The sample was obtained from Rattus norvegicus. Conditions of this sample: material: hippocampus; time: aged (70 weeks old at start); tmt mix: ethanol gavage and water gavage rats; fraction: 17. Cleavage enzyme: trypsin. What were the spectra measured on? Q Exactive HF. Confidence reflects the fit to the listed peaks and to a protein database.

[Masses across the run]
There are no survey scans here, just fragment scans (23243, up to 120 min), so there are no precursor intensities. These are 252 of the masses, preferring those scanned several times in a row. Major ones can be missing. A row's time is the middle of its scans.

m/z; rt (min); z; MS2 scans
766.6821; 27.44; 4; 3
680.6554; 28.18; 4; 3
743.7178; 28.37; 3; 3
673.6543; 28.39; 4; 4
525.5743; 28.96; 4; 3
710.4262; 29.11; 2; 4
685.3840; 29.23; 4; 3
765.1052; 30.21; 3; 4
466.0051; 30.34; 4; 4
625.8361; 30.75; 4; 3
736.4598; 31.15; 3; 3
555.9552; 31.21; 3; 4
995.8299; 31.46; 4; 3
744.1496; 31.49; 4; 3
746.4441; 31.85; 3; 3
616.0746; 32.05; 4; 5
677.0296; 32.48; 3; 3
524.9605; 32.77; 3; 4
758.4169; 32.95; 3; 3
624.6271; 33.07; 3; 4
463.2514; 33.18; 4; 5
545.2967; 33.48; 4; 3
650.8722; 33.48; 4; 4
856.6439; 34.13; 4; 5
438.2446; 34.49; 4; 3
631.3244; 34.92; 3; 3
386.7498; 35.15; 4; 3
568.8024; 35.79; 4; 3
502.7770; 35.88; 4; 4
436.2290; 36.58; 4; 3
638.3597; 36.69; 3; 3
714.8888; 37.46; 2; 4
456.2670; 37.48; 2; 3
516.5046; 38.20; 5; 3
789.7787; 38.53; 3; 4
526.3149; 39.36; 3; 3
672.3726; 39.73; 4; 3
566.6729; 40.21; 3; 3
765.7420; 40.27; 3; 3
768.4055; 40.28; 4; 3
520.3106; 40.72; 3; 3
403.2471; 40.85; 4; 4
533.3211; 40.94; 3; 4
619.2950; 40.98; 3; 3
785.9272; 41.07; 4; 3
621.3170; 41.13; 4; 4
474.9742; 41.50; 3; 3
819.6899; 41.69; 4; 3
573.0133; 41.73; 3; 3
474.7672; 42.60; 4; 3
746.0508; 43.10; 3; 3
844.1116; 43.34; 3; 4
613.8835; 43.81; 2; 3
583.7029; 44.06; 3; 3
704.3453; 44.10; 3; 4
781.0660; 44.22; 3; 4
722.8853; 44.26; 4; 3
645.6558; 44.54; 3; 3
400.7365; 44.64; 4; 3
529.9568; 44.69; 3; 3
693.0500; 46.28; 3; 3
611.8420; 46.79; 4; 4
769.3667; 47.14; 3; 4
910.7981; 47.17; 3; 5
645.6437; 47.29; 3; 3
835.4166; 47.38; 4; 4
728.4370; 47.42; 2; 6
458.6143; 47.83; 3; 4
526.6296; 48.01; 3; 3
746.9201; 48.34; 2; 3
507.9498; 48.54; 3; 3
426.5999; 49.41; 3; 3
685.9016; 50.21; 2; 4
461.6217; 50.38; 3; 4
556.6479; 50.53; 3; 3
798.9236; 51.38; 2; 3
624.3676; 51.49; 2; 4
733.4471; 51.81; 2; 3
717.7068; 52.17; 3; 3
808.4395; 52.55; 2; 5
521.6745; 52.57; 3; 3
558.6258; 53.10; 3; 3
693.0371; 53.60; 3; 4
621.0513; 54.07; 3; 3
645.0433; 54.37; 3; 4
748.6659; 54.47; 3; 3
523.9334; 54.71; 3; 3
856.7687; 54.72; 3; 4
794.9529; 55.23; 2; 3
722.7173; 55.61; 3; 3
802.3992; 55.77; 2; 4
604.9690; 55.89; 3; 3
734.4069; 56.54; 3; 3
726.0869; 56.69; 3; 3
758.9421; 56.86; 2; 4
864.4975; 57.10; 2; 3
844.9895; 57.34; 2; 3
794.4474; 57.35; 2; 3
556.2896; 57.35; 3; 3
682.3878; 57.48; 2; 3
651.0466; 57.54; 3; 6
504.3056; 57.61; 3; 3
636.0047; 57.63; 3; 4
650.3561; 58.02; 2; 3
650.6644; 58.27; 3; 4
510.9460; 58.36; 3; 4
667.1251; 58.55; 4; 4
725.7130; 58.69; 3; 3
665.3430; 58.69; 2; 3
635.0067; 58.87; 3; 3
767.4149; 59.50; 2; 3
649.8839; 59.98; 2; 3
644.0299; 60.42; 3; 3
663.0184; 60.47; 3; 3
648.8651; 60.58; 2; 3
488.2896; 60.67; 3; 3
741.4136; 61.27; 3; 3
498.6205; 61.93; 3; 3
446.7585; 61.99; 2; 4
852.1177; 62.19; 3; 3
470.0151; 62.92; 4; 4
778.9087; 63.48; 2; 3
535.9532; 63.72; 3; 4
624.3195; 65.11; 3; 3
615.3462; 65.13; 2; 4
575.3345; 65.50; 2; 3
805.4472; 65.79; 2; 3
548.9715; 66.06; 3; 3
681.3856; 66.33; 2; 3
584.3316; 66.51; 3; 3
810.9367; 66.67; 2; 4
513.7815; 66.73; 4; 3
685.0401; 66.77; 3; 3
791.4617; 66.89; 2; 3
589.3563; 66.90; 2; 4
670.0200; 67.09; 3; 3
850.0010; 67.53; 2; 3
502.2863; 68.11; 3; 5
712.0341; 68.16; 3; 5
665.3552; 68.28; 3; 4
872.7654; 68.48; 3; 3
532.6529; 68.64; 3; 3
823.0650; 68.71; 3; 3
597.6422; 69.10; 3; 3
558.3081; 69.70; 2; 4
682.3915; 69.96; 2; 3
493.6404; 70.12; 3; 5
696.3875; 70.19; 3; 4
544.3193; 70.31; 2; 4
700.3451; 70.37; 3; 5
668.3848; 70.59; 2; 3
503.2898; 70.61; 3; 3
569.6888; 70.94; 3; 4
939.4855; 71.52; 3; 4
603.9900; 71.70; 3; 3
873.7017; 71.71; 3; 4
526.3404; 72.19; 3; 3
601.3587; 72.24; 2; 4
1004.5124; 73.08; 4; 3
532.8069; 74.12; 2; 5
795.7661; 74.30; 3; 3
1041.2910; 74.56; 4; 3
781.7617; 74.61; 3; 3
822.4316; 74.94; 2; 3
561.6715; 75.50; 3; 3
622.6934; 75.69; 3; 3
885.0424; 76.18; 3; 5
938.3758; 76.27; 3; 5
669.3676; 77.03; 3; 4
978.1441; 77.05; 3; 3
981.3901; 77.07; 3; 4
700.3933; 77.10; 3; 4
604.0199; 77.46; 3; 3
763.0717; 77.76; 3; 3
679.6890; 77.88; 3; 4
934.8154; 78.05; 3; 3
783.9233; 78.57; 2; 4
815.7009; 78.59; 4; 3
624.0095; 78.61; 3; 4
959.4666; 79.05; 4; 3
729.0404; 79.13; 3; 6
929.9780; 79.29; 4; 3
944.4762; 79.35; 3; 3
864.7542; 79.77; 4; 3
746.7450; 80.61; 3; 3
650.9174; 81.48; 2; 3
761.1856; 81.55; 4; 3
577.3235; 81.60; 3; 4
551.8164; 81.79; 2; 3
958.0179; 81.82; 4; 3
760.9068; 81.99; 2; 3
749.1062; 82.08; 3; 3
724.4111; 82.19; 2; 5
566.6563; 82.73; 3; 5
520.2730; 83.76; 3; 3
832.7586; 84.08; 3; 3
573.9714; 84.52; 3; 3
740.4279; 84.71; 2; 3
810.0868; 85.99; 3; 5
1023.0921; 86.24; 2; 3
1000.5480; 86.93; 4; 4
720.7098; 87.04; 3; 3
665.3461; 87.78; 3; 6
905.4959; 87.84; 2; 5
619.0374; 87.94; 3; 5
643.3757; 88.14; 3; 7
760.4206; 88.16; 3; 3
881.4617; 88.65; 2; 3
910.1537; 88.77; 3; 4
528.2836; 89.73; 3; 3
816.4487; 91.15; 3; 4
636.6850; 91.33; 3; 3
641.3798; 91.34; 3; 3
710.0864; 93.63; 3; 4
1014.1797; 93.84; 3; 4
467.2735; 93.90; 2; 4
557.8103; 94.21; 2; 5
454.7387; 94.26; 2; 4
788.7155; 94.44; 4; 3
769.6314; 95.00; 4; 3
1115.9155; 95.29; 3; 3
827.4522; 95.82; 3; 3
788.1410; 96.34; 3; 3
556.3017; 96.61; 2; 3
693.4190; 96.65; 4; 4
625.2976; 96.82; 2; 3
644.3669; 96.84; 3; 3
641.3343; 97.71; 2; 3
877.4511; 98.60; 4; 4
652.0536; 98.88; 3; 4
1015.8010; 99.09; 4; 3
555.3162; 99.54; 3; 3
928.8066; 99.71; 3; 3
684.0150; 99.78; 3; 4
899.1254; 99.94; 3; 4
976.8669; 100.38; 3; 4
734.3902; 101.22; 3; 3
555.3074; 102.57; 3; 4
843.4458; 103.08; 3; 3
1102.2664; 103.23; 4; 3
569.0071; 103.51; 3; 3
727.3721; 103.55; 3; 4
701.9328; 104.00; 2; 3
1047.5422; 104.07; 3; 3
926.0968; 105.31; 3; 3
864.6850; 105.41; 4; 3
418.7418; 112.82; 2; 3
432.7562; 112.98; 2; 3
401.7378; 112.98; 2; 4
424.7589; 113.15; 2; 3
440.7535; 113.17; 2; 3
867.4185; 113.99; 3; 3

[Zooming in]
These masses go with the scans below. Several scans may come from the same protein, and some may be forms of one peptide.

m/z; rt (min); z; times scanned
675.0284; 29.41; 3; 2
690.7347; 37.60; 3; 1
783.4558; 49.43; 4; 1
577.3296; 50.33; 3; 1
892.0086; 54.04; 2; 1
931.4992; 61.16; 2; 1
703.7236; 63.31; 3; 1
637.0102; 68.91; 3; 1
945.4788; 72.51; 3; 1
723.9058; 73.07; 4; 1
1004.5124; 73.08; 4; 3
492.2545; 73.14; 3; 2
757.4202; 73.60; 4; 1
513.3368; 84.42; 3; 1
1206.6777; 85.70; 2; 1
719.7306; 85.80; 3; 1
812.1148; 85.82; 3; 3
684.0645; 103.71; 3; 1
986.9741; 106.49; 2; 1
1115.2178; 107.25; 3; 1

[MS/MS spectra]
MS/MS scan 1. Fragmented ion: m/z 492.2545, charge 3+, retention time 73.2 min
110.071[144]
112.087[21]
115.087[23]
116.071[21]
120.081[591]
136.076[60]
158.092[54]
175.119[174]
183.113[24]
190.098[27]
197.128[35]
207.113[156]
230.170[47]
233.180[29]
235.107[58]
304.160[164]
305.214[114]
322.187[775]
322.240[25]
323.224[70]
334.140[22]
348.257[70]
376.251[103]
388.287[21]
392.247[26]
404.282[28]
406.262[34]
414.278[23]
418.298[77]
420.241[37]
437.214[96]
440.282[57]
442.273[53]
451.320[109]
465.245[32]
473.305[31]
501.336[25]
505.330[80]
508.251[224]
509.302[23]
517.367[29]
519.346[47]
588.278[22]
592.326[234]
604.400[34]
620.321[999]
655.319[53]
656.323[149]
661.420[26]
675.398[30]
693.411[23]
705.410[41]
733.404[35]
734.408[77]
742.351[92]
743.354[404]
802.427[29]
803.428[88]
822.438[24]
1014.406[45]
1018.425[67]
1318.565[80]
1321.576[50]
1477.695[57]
Rank 1: [TMTpro]-ADEISFADFR
Probability: 99%
From: Rab3 GTPase-activating protein catalytic subunit (Rab3gap1, F1LP59)
Fragment annotation: y1 +R = 175.119, y2 +F = 322.187, y3 +D = 437.214, y4 +A = 508.251, y5 +F = 655.319, y6 +S = 742.351, b1 +[TMTpro]-A = 376.251, b3 +DE = 620.321, b4 +I = 733.404, y1-NH3 = 158.092, b5-H2O = 802.427, a1 = 348.257, a3 = 592.326, a4 = 705.410, int. SF-CO = 207.113, int. SF = 235.107, int. FAD = 334.140, immonium R-NH3 = 112.087, immonium F = 120.081, tag ion = 305.214

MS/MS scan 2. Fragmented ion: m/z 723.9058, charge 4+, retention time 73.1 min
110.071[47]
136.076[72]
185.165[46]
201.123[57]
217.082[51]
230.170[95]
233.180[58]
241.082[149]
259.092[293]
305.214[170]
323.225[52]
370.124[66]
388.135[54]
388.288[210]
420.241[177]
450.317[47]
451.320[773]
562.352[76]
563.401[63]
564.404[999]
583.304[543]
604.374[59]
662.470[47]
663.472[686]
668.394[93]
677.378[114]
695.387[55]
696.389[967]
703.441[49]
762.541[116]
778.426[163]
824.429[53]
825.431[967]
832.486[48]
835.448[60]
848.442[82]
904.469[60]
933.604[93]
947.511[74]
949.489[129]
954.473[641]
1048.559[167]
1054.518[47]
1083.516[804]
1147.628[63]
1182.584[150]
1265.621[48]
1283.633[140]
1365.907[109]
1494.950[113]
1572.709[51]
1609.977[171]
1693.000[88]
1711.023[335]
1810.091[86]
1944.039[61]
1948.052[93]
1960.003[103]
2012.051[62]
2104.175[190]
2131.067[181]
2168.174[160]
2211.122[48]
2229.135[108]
Rank 1: [TMTpro]-DYIEEEVTDEK[TMTpro]GNVVLK[TMTpro]
Probability: 99%
From: Rab3 GTPase-activating protein catalytic subunit (Rab3gap1, F1LP59)
Fragment annotation: y1 +K[TMTpro] = 451.320, y2 +L = 564.404, y3 +V = 663.472, y4 +V = 762.541, y6 +GN = 933.604, y7 +K[TMTpro] = 1365.907, y8 +E = 1494.950, y9 +D = 1609.977, y10 +T = 1711.023, y11 +V = 1810.091, b1 +[TMTpro]-D = 420.241, b2 +Y = 583.304, b3 +I = 696.389, b4 +E = 825.431, b5 +E = 954.473, b6 +E = 1083.516, b7 +V = 1182.584, b8 +T = 1283.633, b11 +DEK[TMTpro] = 1960.003, b13 +GN = 2131.067, y10-H2O = 1693.000, b8-H2O = 1265.621, a3 = 668.394, int. VT = 201.123, int. TD = 217.082, int. EE-H2O = 241.082, int. EE = 259.092, int. EEE-H2O = 370.124, int. EEE = 388.135, int. EK[TMTpro] = 562.352, int. K[TMTpro]GN = 604.374, int. DEK[TMTpro] = 677.378, int. K[TMTpro]GNV = 703.441, int. TDEK[TMTpro] = 778.426, immonium Y = 136.076, tag ion = 305.214

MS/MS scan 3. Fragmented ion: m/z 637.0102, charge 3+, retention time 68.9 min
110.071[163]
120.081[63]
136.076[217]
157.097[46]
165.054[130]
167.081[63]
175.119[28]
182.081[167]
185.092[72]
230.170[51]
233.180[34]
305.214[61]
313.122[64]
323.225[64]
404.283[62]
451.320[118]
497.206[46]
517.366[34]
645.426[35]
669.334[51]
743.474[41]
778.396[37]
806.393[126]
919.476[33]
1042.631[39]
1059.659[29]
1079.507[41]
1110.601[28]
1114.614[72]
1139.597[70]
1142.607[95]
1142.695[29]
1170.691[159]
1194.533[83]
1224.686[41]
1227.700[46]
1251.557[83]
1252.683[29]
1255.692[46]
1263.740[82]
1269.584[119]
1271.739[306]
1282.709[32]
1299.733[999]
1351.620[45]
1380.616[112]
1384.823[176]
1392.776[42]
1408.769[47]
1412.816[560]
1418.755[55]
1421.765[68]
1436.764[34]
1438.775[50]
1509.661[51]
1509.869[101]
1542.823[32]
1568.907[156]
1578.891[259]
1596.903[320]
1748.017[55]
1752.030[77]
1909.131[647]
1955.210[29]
Rank 1: [TMTpro]-VLSRPNAQELPSMY
Probability: 99%
From: Prohibitin-2 (Phb2, Q5XIH7)
Fragment annotation: y1 +Y = 182.081, y2 +M = 313.122, y4 +PS = 497.206, b1 +[TMTpro]-V = 404.283, b2 +L = 517.366, b7 = 1042.631, b8 +Q = 1170.691, b9 +E = 1299.733, b10 +L = 1412.816, b11 +P = 1509.869, b12 +S = 1596.903, b4-NH3 = 743.474, b9-NH3 = 1282.709, b12-H2O = 1578.891, a8 = 1142.695, a9 = 1271.739, a10 = 1384.823, a12 = 1568.907, int. PS-CO = 157.097, int. PS-H2O = 167.081, int. PS = 185.092, immonium Y = 136.076, tag ion = 305.214

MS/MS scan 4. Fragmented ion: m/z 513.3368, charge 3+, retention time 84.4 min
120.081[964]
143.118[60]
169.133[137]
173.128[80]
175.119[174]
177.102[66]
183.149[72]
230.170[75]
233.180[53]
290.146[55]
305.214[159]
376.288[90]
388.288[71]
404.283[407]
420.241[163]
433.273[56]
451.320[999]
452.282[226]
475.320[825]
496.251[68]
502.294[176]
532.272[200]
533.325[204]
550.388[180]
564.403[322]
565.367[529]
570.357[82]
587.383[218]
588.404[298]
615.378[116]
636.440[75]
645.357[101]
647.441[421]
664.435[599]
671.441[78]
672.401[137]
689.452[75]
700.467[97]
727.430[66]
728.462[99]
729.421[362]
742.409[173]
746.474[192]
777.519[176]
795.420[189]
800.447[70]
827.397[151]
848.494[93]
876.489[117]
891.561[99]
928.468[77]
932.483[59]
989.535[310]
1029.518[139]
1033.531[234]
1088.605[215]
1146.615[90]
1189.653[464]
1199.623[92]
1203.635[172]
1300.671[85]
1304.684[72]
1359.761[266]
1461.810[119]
Rank 1: [TMTpro]-FLVLNPVK[TMTpro]
Probability: 99%
From: MAP/microtubule affinity-regulating kinase 3 (Mark3, Q8VHF0)
Fragment annotation: y1 +K[TMTpro] = 451.320, y2 +V = 550.388, y3 +P = 647.441, b1 +[TMTpro]-F = 452.282, b2 +L = 565.367, b3 +V = 664.435, b4 +L = 777.519, b5 +N = 891.561, a3 = 636.440, immonium F = 120.081, tag ion = 305.214

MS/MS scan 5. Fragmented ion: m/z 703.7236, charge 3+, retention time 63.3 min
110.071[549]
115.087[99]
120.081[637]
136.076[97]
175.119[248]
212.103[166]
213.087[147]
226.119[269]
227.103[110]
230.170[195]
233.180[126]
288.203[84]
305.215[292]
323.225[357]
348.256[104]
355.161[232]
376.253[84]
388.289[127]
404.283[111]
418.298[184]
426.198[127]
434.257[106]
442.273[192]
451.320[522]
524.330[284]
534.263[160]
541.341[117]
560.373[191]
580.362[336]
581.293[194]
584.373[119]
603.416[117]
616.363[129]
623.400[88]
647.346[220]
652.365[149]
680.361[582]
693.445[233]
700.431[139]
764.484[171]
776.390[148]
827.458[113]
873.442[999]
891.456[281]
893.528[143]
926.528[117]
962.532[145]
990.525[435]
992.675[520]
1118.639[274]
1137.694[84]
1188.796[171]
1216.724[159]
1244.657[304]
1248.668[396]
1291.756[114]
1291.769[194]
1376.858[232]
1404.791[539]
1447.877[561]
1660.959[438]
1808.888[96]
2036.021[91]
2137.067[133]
Rank 1: [TMTpro]-EM[Oxidation]VPNVPQEALEK[TMTpro] picked at isotope +1
Probability: 99%
From: von Willebrand factor A domain-containing protein 8 (Vwa8, A0A0G2K3W1)
Fragment annotation: y1 +K[TMTpro] = 451.320, y2 +E = 580.362, y3 +L = 693.445, y4 +A = 764.484, y5 +E = 893.528, y7 +PQ = 1118.639, b1 +[TMTpro]-E = 434.257, b2 +M[Oxidation] = 581.293, b3 +V = 680.361, b5 +PN = 891.456, b6 +V = 990.525, b3-CH4SO = 616.363, b5-CH4SO = 827.458, b5-H2O = 873.442, b6-CH4SO = 926.528, a3 = 652.365, a6 = 962.532, int. PQE = 355.161, int. PQEA = 426.198, tag ion = 305.215

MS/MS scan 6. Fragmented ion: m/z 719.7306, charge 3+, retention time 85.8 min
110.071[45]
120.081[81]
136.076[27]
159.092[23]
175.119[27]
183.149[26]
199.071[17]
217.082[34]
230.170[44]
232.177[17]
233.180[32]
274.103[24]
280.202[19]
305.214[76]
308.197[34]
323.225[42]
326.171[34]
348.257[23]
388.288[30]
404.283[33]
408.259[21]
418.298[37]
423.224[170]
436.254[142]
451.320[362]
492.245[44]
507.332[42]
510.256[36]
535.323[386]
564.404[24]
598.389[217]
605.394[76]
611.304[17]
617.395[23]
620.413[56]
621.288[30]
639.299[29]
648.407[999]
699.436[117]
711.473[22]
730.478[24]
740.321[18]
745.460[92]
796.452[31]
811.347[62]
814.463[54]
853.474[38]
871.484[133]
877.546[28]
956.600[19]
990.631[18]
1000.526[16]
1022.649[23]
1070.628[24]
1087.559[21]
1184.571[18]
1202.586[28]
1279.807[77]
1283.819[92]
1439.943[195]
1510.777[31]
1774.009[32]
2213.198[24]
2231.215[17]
Rank 1: [TMTpro]-MVLPPIDSEGDTFK[TMTpro]
Probability: 99%
From: MAP/microtubule affinity-regulating kinase 3 (Mark3, Q8VHF0)
Fragment annotation: y1 +K[TMTpro] = 451.320, y2 +F = 598.389, y3 +T = 699.436, y4 +D = 814.463, y5 +G = 871.484, y6 +E = 1000.526, y7 +S = 1087.559, y8 +D = 1202.586, b1 +[TMTpro]-M = 436.254, b2 +V = 535.323, b3 +L = 648.407, b4 +P = 745.460, b7 +PID = 1070.628, y4-H2O = 796.452, y5-H2O = 853.474, y8-H2O = 1184.571, a1 = 408.259, a2 = 507.332, a3 = 620.413, int. SE-H2O = 199.071, int. SE = 217.082, int. SEG = 274.103, int. LPP = 308.197, int. PID = 326.171, int. PPID = 423.224, int. PPIDS = 510.256, int. PPIDSE = 639.299, immonium F = 120.081, tag ion = 305.214

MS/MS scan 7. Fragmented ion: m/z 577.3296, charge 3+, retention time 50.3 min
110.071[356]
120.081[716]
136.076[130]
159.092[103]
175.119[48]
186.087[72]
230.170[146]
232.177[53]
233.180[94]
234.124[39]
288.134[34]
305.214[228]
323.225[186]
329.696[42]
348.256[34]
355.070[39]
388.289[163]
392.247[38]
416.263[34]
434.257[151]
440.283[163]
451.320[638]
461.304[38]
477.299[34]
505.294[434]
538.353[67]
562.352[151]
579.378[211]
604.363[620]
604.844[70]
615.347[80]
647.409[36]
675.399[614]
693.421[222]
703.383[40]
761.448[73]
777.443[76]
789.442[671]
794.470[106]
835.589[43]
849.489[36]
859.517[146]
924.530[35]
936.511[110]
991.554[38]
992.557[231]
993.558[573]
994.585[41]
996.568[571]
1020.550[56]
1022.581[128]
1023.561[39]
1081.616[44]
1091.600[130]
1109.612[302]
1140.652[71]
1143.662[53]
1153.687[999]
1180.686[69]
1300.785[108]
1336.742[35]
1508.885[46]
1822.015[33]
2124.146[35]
Rank 1: [TMTpro]-EAVANFTNQK[TMTpro]
Probability: 99%
From: non-specific serine/threonine protein kinase (Bmp2k, A0A8I6GK59)
Fragment annotation: y1 +K[TMTpro] = 451.320, y2 +Q = 579.378, y3 +N = 693.421, y4 +T = 794.470, b1 +[TMTpro]-E = 434.257, b2 +A = 505.294, b3 +V = 604.363, b4 +A = 675.399, b5 +N = 789.442, b6 +F = 936.511, y2-NH3 = 562.352, y4-NH3 = 777.443, a2 = 477.299, a4 = 647.409, a5 = 761.448, int. AN = 186.087, immonium F = 120.081, tag ion = 305.214

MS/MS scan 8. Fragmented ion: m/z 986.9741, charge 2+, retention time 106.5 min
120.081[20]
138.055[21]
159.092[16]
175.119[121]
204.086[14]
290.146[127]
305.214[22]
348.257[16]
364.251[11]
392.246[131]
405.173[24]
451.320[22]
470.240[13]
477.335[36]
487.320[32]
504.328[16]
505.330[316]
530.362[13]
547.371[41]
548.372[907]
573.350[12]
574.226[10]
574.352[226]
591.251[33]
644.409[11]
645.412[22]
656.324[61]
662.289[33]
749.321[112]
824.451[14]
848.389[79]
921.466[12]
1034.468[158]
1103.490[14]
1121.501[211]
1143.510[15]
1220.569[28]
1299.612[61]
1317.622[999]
Rank 1: [TMTpro]-SLC[Trioxidation]PVSWVSAWDDR
Probability: 90%
From: Cytochrome c oxidase subunit 6B1 (Cox6b1, A6JA04)
Fragment annotation: y1 +R = 175.119, y2 +D = 290.146, y3 +D = 405.173, y4 +W = 591.251, y5 +A = 662.289, y6 +S = 749.321, y7 +V = 848.389, y8 +W = 1034.468, y9 +S = 1121.501, y10 +V = 1220.569, y11 +P = 1317.622, b1 +[TMTpro]-S = 392.246, b2 +L = 505.330, b3 +C[Trioxidation] = 656.324, y4-NH3 = 574.226, y9-H2O = 1103.490, y11-H2O = 1299.612, b2-H2O = 487.320, b6-H2O = 921.466, a1 = 364.251, a2 = 477.335, int. PVSW = 470.240, immonium W = 159.092, tag ion = 305.214

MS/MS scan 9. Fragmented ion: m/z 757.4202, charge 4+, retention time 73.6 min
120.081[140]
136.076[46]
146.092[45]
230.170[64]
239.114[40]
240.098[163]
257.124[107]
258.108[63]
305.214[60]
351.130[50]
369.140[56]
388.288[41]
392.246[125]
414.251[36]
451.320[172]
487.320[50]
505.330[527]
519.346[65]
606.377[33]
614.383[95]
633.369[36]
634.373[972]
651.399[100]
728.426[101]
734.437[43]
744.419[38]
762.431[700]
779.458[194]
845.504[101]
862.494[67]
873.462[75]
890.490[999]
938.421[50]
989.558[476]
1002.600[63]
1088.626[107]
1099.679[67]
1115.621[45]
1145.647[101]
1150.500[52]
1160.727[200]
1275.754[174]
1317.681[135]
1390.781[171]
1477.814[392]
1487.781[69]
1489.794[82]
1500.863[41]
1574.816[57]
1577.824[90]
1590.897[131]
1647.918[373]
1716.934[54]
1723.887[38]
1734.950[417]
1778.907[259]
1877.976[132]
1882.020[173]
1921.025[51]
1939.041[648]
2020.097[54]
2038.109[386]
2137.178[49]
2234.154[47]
Rank 1: [TMTpro]-SIEQQVVGFSGLSDDK[TMTpro]NYK[TMTpro]
Probability: 99%
From: BAG family molecular chaperone regulator 5 (Bag5, Q5QJC9)
Fragment annotation: y1 +K[TMTpro] = 451.320, y2 +Y = 614.383, y3 +N = 728.426, y4 +K[TMTpro] = 1160.727, y5 +D = 1275.754, y6 +D = 1390.781, y7 +S = 1477.814, y8 +L = 1590.897, y9 +G = 1647.918, y10 +S = 1734.950, y11 +F = 1882.020, y12 +G = 1939.041, y13 +V = 2038.109, y14 +V = 2137.178, b1 +[TMTpro]-S = 392.246, b2 +I = 505.330, b3 +E = 634.373, b4 +Q = 762.431, b5 +Q = 890.490, b6 +V = 989.558, b7 +V = 1088.626, b8 +G = 1145.647, y10-H2O = 1716.934, y12-H2O = 1921.025, y13-H2O = 2020.097, b2-H2O = 487.320, b4-H2O = 744.419, b5-NH3 = 873.462, a3 = 606.377, a4 = 734.437, a5 = 862.494, int. EQ-H2O = 240.098, int. QQ = 257.124, int. EQ = 258.108, immonium F = 120.081, immonium Y = 136.076, tag ion = 305.214

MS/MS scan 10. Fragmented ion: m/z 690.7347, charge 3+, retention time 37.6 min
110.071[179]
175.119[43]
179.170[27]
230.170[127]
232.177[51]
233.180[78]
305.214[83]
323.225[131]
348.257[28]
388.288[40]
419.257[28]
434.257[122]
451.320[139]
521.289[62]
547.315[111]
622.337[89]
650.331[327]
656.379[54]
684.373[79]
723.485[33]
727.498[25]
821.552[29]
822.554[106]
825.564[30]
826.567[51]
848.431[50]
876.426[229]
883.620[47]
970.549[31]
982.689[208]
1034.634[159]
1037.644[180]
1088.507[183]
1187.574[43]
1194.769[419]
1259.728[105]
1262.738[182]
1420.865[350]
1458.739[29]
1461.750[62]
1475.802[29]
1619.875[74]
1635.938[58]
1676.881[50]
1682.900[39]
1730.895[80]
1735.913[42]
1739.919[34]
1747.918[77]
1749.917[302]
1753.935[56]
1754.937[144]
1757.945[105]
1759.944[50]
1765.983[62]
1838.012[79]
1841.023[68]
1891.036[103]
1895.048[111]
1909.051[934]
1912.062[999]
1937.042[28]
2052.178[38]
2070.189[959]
Rank 1: [TMTpro]-ESEPEPDVK[TMTpro]K[TMTpro]
Probability: 99%
From: A-kinase anchor protein 10, mitochondrial (Akap10, A0A8I6ABZ8)
Fragment annotation: y1 +K[TMTpro] = 451.320, y2 +K[TMTpro] = 883.620, y3 +V = 982.689, y5 +PD = 1194.769, y7 +PE = 1420.865, b1 +[TMTpro]-E = 434.257, b2 +S = 521.289, b3 +E = 650.331, b5 +PE = 876.426, b7 +PD = 1088.507, b8 +V = 1187.574, b9 +K[TMTpro] = 1619.875, a3 = 622.337, a5 = 848.431, prec = 2070.189, int. PEPDVK[TMTpro] = 970.549, tag ion = 305.214

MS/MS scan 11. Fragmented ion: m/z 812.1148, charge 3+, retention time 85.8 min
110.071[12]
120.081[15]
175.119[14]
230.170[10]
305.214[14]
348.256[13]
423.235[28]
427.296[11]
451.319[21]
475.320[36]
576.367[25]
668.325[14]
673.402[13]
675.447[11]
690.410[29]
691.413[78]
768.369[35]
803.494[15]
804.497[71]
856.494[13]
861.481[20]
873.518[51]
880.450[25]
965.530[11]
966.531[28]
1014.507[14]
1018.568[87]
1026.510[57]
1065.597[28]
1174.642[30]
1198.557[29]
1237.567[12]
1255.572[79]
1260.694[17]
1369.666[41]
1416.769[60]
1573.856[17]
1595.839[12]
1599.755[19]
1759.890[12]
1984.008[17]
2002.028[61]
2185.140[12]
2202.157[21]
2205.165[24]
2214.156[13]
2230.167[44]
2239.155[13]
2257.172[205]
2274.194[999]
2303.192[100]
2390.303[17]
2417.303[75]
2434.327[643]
Rank 1: [TMTpro]-TIRPMDIEAIEASVMK[TMTpro] with a sodium ion in place of a proton (+21.982 Da); the site is not settled
Probability: 40%
Other candidates: another sequence or form - 60%
From: Pyruvate dehydrogenase E1 component subunit beta, mitochondrial (Pdhb, P49432), if the peptide is right
Fragment annotation: y1 +K[TMTpro] = 451.319, y8 = 1174.642, y10 +IE = 1416.769, y13 +PMD = 1759.890, y13 2+ = 880.450, b3 +[TMTpro]-TIR = 675.447, b6 +PMD = 1018.568, b8 +IE = 1260.694, b11 +AIE[Cation:Na] = 1595.839, b15 = 1984.008, prec = 2434.327, tag ion = 305.214

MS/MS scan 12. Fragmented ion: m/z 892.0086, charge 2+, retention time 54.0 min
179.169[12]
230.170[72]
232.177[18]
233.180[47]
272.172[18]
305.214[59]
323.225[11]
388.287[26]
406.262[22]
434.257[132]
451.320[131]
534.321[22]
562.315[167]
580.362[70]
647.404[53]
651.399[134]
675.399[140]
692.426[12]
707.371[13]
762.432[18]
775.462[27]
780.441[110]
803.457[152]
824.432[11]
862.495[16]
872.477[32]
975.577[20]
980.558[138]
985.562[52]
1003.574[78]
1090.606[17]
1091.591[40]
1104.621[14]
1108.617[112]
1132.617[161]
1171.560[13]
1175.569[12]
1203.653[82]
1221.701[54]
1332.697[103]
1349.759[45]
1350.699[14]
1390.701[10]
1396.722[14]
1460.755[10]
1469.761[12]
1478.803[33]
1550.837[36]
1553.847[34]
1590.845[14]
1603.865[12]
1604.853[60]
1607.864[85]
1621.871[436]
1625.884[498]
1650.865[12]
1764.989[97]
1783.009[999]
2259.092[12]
Rank 1: [TMTpro]-EQIQSLEAEK[TMTpro]
Probability: 99%
From: Serine--tRNA ligase, mitochondrial (Sars2, D3ZM09)
Fragment annotation: y1 +K[TMTpro] = 451.320, y2 +E = 580.362, y3 +A = 651.399, y4 +E = 780.441, y6 +SL = 980.558, y7 +Q = 1108.617, y8 +I = 1221.701, y9 +Q = 1349.759, b1 +[TMTpro]-E = 434.257, b2 +Q = 562.315, b3 +I = 675.399, b4 +Q = 803.457, b6 +SL = 1003.574, b7 +E = 1132.617, b8 +A = 1203.653, b9 +E = 1332.697, y4-H2O = 762.432, y7-H2O = 1090.606, y7-NH3 = 1091.591, b5-H2O = 872.477, b6-H2O = 985.562, a1 = 406.262, a2 = 534.321, a3 = 647.404, a4 = 775.462, a6 = 975.577, a7 = 1104.621, prec = 1783.009, tag ion = 305.214

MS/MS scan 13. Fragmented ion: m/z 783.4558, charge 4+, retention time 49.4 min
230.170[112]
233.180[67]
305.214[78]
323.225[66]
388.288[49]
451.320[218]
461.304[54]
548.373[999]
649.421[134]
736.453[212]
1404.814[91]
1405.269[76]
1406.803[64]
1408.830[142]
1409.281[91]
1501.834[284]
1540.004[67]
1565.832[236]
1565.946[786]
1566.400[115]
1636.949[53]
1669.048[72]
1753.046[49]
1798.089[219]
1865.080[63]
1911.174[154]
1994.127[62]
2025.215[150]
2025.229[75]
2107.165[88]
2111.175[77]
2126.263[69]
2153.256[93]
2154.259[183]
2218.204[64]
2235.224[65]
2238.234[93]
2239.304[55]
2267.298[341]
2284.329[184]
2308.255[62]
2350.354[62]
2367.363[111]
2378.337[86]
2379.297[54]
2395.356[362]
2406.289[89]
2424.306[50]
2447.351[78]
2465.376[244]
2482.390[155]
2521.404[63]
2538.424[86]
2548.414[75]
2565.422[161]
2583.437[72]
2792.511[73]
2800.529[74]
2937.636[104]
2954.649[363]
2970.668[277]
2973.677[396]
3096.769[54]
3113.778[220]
Rank 1: [TMTpro]-K[TMTpro]EQLK[TMTpro]EELQENP[Oxidation]STPK[TMTpro]
Probability: 70%
Other candidates: another sequence or form - 30%
From: Serine/threonine-protein kinase TAO2 (Taok2, Q9JLS3), if the peptide is right
Fragment annotation: y1 +K[TMTpro] = 451.320, y2 +P = 548.373, y3 +T = 649.421, y4 +S = 736.453, b5 = 1540.004, b6 +E = 1669.048, b7 +E = 1798.089, b8 +L = 1911.174, b12 = 2395.356, b13 +S = 2482.390, b14 +T = 2583.437, b12-NH3 = 2378.337, b13-NH3 = 2465.376, b14-H2O = 2565.422, a12 = 2367.363, tag ion = 305.214

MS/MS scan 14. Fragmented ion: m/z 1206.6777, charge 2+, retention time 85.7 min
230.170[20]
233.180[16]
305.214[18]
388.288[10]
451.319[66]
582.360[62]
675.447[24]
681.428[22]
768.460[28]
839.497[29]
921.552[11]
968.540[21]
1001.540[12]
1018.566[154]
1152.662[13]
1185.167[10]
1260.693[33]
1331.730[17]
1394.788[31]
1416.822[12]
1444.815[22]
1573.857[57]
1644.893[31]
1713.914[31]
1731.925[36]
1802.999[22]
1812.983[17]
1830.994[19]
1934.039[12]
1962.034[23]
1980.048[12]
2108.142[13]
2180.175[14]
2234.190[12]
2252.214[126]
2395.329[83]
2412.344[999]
Rank 1: [TMTpro]-TIRPMDIEAIEASVMK[TMTpro]
Probability: 99%
From: Pyruvate dehydrogenase E1 component subunit beta, mitochondrial (Pdhb, P49432)
Fragment annotation: y1 +K[TMTpro] = 451.319, y2 +M = 582.360, y3 +V = 681.428, y4 +S = 768.460, y5 +A = 839.497, y6 +E = 968.540, y8 +AI = 1152.662, y10 +IE = 1394.788, b3 +[TMTpro]-TIR = 675.447, b6 +PMD = 1018.566, b8 +IE = 1260.693, b9 +A = 1331.730, b10 +I = 1444.815, b11 +E = 1573.857, b12 +A = 1644.893, b13 +S = 1731.925, b14 +V = 1830.994, b15 +M = 1962.034, b6-NH3 = 1001.540, b13-H2O = 1713.914, b14-H2O = 1812.983, a10 = 1416.822, a14 = 1802.999, a15 = 1934.039, prec = 2412.344, tag ion = 305.214

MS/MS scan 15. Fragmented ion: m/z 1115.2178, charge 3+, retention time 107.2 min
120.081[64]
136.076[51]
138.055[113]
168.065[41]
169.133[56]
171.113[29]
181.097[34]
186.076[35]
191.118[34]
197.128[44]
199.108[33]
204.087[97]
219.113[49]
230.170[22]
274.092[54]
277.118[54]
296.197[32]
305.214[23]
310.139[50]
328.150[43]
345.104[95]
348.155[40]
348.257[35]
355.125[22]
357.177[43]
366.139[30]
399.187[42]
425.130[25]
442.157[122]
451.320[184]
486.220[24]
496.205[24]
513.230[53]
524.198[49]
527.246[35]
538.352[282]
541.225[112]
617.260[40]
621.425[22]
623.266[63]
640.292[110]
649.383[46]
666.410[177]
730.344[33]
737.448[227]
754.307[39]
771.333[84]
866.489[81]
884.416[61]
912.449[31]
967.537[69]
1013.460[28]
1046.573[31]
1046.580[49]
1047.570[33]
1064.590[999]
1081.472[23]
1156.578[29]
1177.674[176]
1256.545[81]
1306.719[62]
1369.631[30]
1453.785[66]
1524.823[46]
Rank 1: DDNPVVMLENELMYGVAFELPTEAQSK[TMTpro]
Probability: 99%
From: Pyruvate dehydrogenase E1 component subunit beta, mitochondrial (Pdhb, P49432)
Fragment annotation: y1 +K[TMTpro] = 451.320, y2 +S = 538.352, y3 +Q = 666.410, y4 +A = 737.448, y5 +E = 866.489, y6 +T = 967.537, y7 +P = 1064.590, y8 +L = 1177.674, y9 +E = 1306.719, y10 +F = 1453.785, y11 +A = 1524.823, b3 +DDN = 345.104, b4 +P = 442.157, b5 +V = 541.225, b6 +V = 640.292, b7 +M = 771.333, b8 +L = 884.416, b9 +E = 1013.460, b11 +NE = 1256.545, b12 +L = 1369.631, y3-NH3 = 649.383, y7-H2O = 1046.580, y7-NH3 = 1047.570, b4-NH3 = 425.130, b5-NH3 = 524.198, b6-NH3 = 623.266, b7-NH3 = 754.307, a5 = 513.230, int. PV-CO = 169.133, int. VA = 171.113, int. PT-H2O = 181.097, int. AF-CO = 191.118, int. PV = 197.128, int. PT = 199.108, int. AF = 219.113, int. FE = 277.118, int. PVV = 296.197, int. PTE-H2O = 310.139, int. PTE = 328.150, int. AFE = 348.155, int. LEN = 357.177, int. PTEA = 399.187, int. LENE = 486.220, int. PTEAQ = 527.246, immonium F = 120.081, immonium Y = 136.076, tag ion = 305.214

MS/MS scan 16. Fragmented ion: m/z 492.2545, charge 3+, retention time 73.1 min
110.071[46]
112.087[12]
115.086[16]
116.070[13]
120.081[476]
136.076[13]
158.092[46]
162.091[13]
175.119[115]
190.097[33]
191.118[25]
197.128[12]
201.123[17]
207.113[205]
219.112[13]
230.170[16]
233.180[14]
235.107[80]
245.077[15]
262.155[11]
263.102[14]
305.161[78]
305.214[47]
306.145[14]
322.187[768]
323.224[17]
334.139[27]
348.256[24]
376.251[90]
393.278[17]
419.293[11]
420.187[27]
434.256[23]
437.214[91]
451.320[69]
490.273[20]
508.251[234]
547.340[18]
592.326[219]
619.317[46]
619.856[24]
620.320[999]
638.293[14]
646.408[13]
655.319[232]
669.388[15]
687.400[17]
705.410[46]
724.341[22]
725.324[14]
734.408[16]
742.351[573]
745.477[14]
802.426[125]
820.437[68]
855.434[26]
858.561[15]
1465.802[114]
Same precursor as scan 1 and at about the same time. The peaks in common include that scan's b1, b3, y1, y2, y3, y4, y5 and y6.
Rank 1: [TMTpro]-ADEISFADFR
Probability: 99%
From: Rab3 GTPase-activating protein catalytic subunit (Rab3gap1, F1LP59)
Fragment annotation: y1 +R = 175.119, y2 +F = 322.187, y3 +D = 437.214, y3 2+ = 219.112, y4 +A = 508.251, y5 +F = 655.319, y6 +S = 742.351, y7 +I = 855.434, b1 +[TMTpro]-A = 376.251, b3 +DE = 620.320, b5 +IS = 820.437, y1-NH3 = 158.092, y2-NH3 = 305.161, y3-NH3 = 420.187, y5-NH3 = 638.293, y6-H2O = 724.341, y6-NH3 = 725.324, b5-H2O = 802.426, a1 = 348.256, a3 = 592.326, int. IS = 201.123, int. SF-CO = 207.113, int. SF = 235.107, int. DE = 245.077, int. DF = 263.102, int. SFA = 306.145, int. FAD = 334.139, immonium R-NH3 = 112.087, immonium F = 120.081, tag ion = 305.214

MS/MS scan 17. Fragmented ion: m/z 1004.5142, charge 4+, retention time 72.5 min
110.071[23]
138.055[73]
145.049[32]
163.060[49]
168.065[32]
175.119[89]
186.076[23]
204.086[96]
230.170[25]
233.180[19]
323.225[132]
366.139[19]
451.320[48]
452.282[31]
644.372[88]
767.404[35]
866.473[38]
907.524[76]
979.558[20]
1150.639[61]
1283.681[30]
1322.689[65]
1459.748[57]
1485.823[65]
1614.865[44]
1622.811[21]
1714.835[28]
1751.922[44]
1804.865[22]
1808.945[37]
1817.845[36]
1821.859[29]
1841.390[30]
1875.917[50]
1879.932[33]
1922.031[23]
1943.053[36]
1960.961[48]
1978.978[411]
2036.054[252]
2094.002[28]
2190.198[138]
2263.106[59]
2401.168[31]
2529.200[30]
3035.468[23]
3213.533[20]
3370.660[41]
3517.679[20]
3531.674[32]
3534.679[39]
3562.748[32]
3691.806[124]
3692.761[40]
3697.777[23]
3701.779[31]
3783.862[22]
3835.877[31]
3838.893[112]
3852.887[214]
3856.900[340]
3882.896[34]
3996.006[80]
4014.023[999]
Rank 1: unassigned

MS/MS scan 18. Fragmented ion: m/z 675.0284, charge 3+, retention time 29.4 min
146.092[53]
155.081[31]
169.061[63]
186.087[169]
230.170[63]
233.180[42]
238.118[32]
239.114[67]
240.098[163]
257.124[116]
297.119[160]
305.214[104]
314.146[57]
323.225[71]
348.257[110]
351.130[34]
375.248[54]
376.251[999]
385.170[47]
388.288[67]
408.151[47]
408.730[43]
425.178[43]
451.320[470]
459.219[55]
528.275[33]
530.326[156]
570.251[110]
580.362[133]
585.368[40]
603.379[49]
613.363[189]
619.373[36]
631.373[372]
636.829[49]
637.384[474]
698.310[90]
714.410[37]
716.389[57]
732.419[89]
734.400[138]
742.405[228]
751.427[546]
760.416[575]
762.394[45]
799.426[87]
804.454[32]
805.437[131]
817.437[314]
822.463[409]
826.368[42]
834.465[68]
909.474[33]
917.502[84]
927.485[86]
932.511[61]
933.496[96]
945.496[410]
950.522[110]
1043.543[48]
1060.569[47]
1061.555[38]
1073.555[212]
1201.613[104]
Rank 1: [TMTpro]-APGTEGQQQANGEK[TMTpro]
Probability: 99%
From: Protein lifeguard 2 (Faim2, O88407)
Fragment annotation: y1 +K[TMTpro] = 451.320, y2 +E = 580.362, y3 +G = 637.384, y4 +N = 751.427, y5 +A = 822.463, y6 +Q = 950.522, b1 +[TMTpro]-A = 376.251, b3 +PG = 530.326, b4 +T = 631.373, b5 +E = 760.416, b6 +G = 817.437, b7 +Q = 945.496, b8 +Q = 1073.555, b9 +Q = 1201.613, y3-H2O = 619.373, y4-NH3 = 734.400, y5-H2O = 804.454, y5-NH3 = 805.437, y6-H2O = 932.511, y6-NH3 = 933.496, y7-H2O = 1060.569, y7-NH3 = 1061.555, b4-H2O = 613.363, b5-H2O = 742.405, b6-H2O = 799.426, b7-H2O = 927.485, a1 = 348.257, a4 = 603.379, a5 = 732.419, a7 = 917.502, int. PG = 155.081, int. GQ = 186.087, int. QQ = 257.124, int. GQQ = 314.146, int. PGTE = 385.170, int. PGTEGQ = 570.251, tag ion = 305.214

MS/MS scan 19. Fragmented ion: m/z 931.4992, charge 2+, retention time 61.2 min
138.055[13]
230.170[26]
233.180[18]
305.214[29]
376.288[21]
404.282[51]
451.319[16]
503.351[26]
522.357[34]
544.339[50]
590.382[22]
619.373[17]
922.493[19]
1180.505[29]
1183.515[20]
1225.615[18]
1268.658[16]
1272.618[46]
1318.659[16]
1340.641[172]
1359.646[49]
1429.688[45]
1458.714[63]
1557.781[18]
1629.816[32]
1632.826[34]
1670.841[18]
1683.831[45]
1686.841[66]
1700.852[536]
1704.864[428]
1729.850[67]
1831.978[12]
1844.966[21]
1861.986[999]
Rank 1: [TMTpro]-VVSPWNSEDAK[TMTpro] with a sodium ion in place of a proton (+21.982 Da); the site is not settled
Probability: 90%
From: Pyruvate dehydrogenase E1 component subunit beta, mitochondrial (Pdhb, P49432)
Fragment annotation: y1 +K[TMTpro] = 451.319, y2 +A = 522.357, y8 = 1272.618, y9 +S = 1359.646, y10 +V = 1458.714, b1 +[TMTpro]-V = 404.282, b2 +V = 503.351, b3 +S = 590.382, b8 = 1225.615, b9 +D = 1340.641, y3-H2O = 619.373, a1 = 376.288, prec-H2O 2+ = 922.493, prec = 1861.986, tag ion = 305.214

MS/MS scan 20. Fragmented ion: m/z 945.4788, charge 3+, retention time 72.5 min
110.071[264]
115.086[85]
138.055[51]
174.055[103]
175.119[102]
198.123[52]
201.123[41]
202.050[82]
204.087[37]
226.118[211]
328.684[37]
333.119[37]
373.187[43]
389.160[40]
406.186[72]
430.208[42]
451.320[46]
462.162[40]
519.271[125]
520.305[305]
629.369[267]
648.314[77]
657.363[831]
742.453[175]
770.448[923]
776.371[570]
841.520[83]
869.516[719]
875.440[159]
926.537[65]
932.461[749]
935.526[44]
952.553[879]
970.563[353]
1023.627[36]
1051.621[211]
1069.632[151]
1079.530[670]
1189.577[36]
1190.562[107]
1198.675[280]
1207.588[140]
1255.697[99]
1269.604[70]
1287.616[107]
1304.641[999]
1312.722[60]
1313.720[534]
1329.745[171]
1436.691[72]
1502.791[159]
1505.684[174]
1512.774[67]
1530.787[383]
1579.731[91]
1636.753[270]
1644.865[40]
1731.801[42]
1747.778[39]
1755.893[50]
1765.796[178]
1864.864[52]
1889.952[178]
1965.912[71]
Rank 1: [TMTpro]-TNHLVTVEGGW[Dioxidation]PQFGVGAEIC[Carbamidomethyl]AR
Probability: 90%
From: Pyruvate dehydrogenase E1 component subunit beta, mitochondrial (Pdhb, P49432)
Fragment annotation: y1 +R = 175.119, y3 +C[Carbamidomethyl]A = 406.186, y4 +I = 519.271, y5 +E = 648.314, y7 +GA = 776.371, y8 +V = 875.440, y9 +G = 932.461, y10 +F = 1079.530, y11 +Q = 1207.588, y12 +P = 1304.641, y14 +GW[Dioxidation] = 1579.731, y15 +G = 1636.753, y16 +E = 1765.796, y17 +V = 1864.864, y18 +T = 1965.912, b2 +[TMTpro]-TN = 520.305, b3 +H = 657.363, b4 +L = 770.448, b5 +V = 869.516, b6 +T = 970.563, b7 +V = 1069.632, b8 +E = 1198.675, b9 +G = 1255.697, b10 +G = 1312.722, b11 +W[Dioxidation] = 1530.787, b13 +PQ = 1755.893, y3-NH3 = 389.160, y11-H2O = 1189.577, y11-NH3 = 1190.562, y12-NH3 = 1287.616, y13-NH3 = 1505.684, y16-H2O = 1747.778, b6-H2O = 952.553, b7-H2O = 1051.621, b11-H2O = 1512.774, a3 = 629.369, a4 = 742.453, a5 = 841.520, a11 = 1502.791, int. PQ-CO = 198.123, int. VT = 201.123, int. PQ = 226.118, int. GGW[Dioxidation] = 333.119, int. PQF = 373.187, int. PQFG = 430.208, int. EGGW[Dioxidation] = 462.162, immonium H = 110.071

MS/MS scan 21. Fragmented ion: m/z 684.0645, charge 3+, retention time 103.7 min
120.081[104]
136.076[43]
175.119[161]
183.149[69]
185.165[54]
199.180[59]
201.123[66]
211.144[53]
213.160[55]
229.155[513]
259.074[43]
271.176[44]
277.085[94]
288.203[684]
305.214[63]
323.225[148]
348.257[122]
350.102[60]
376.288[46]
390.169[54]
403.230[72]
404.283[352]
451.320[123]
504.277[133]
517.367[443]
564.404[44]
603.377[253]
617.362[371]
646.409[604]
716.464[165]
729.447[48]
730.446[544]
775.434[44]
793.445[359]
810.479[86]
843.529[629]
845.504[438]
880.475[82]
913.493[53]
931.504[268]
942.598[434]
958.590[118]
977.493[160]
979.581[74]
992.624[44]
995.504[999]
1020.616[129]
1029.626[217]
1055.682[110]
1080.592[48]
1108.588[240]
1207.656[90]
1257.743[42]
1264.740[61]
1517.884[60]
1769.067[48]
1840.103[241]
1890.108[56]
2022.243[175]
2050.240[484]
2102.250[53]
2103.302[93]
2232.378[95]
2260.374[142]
Rank 1: [TMTpro]-VLEM[Oxidation]SDIVLLITDIR
Probability: 99%
From: Guanine nucleotide-binding protein-like 1 (Gnl1, Q6MG06)
Fragment annotation: y1 +R = 175.119, y2 +I = 288.203, y3 +D = 403.230, y4 +T = 504.277, y5 +I = 617.362, y6 +L = 730.446, y7 +L = 843.529, y8 +V = 942.598, y9 +I = 1055.682, y11 +SD = 1257.743, b1 +[TMTpro]-V = 404.283, b2 +L = 517.367, b3 +E = 646.409, b4 +M[Oxidation] = 793.445, b5 +S = 880.475, b6 +D = 995.504, b7 +I = 1108.588, b8 +V = 1207.656, y2-NH3 = 271.176, b4-CH4SO = 729.447, b4-H2O = 775.434, b6-CH4SO = 931.504, b6-H2O = 977.493, a1 = 376.288, a7 = 1080.592, int. IV-CO = 185.165, int. IV = 213.160, int. EM[Oxidation]-H2O = 259.074, int. EM[Oxidation] = 277.085, int. M[Oxidation]SD = 350.102, int. LEM[Oxidation] = 390.169, tag ion = 305.214

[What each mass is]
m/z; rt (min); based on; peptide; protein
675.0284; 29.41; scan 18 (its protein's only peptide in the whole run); [TMTpro]-APGTEGQQQANGEK[TMTpro]; Faim2 (rests on one peptide)
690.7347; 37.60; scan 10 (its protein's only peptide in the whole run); [TMTpro]-ESEPEPDVK[TMTpro]K[TMTpro]; Akap10 (rests on one peptide)
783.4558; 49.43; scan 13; [TMTpro]-K[TMTpro]EQLK[TMTpro]EELQENP[Oxidation]STPK[TMTpro] (uncertain); Taok2, if the peptide is right
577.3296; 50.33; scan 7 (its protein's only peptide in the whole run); [TMTpro]-EAVANFTNQK[TMTpro]; Bmp2k (rests on one peptide)
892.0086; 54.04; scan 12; [TMTpro]-EQIQSLEAEK[TMTpro]; Sars2
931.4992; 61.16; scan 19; [TMTpro]-VVSPWNSEDAK[TMTpro] and a sodium ion in place of a proton (+21.982 Da), position not fixed by the fragments; Pdhb
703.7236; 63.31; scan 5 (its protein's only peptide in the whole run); [TMTpro]-EM[Oxidation]VPNVPQEALEK[TMTpro] picked at isotope +1; Vwa8 (rests on one peptide)
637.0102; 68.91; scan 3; [TMTpro]-VLSRPNAQELPSMY; Phb2
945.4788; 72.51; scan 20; [TMTpro]-TNHLVTVEGGW[Dioxidation]PQFGVGAEIC[Carbamidomethyl]AR; Pdhb
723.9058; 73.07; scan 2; [TMTpro]-DYIEEEVTDEK[TMTpro]GNVVLK[TMTpro]; Rab3gap1
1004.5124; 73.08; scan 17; unknown; -
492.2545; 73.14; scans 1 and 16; [TMTpro]-ADEISFADFR; Rab3gap1
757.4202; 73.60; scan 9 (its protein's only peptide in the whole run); [TMTpro]-SIEQQVVGFSGLSDDK[TMTpro]NYK[TMTpro]; Bag5 (rests on one peptide)
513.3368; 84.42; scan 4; [TMTpro]-FLVLNPVK[TMTpro]; Mark3
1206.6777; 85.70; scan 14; [TMTpro]-TIRPMDIEAIEASVMK[TMTpro]; Pdhb
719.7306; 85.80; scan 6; [TMTpro]-MVLPPIDSEGDTFK[TMTpro]; Mark3
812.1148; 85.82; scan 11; [TMTpro]-TIRPMDIEAIEASVMK[TMTpro] + a sodium ion in place of a proton (+21.982 Da) (site open) (only a guess); Pdhb, if the peptide is right
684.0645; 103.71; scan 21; [TMTpro]-VLEM[Oxidation]SDIVLLITDIR; Gnl1
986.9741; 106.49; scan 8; [TMTpro]-SLC[Trioxidation]PVSWVSAWDDR; Cox6b1
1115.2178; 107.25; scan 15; DDNPVVMLENELMYGVAFELPTEAQSK[TMTpro]; Pdhb

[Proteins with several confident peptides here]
- Scans 1, 2 and 16: 2 peptides of Rab3 GTPase-activating protein catalytic subunit (Rab3gap1, F1LP59). These scans cover residues 88-97 and 732-748 of its 1014 residues.
- Scans 4 and 6: 2 peptides of MAP/microtubule affinity-regulating kinase 3 (Mark3, Q8VHF0). These scans cover residues 287-294 and 567-580 of its 797 residues.
- Scans 14, 15, 19 and 20: 4 peptides of Pyruvate dehydrogenase E1 component subunit beta, mitochondrial (Pdhb, P49432). These scans cover residues 174-184, 193-219 and 270-308 of its 359 residues. Scan 11 may belong here too.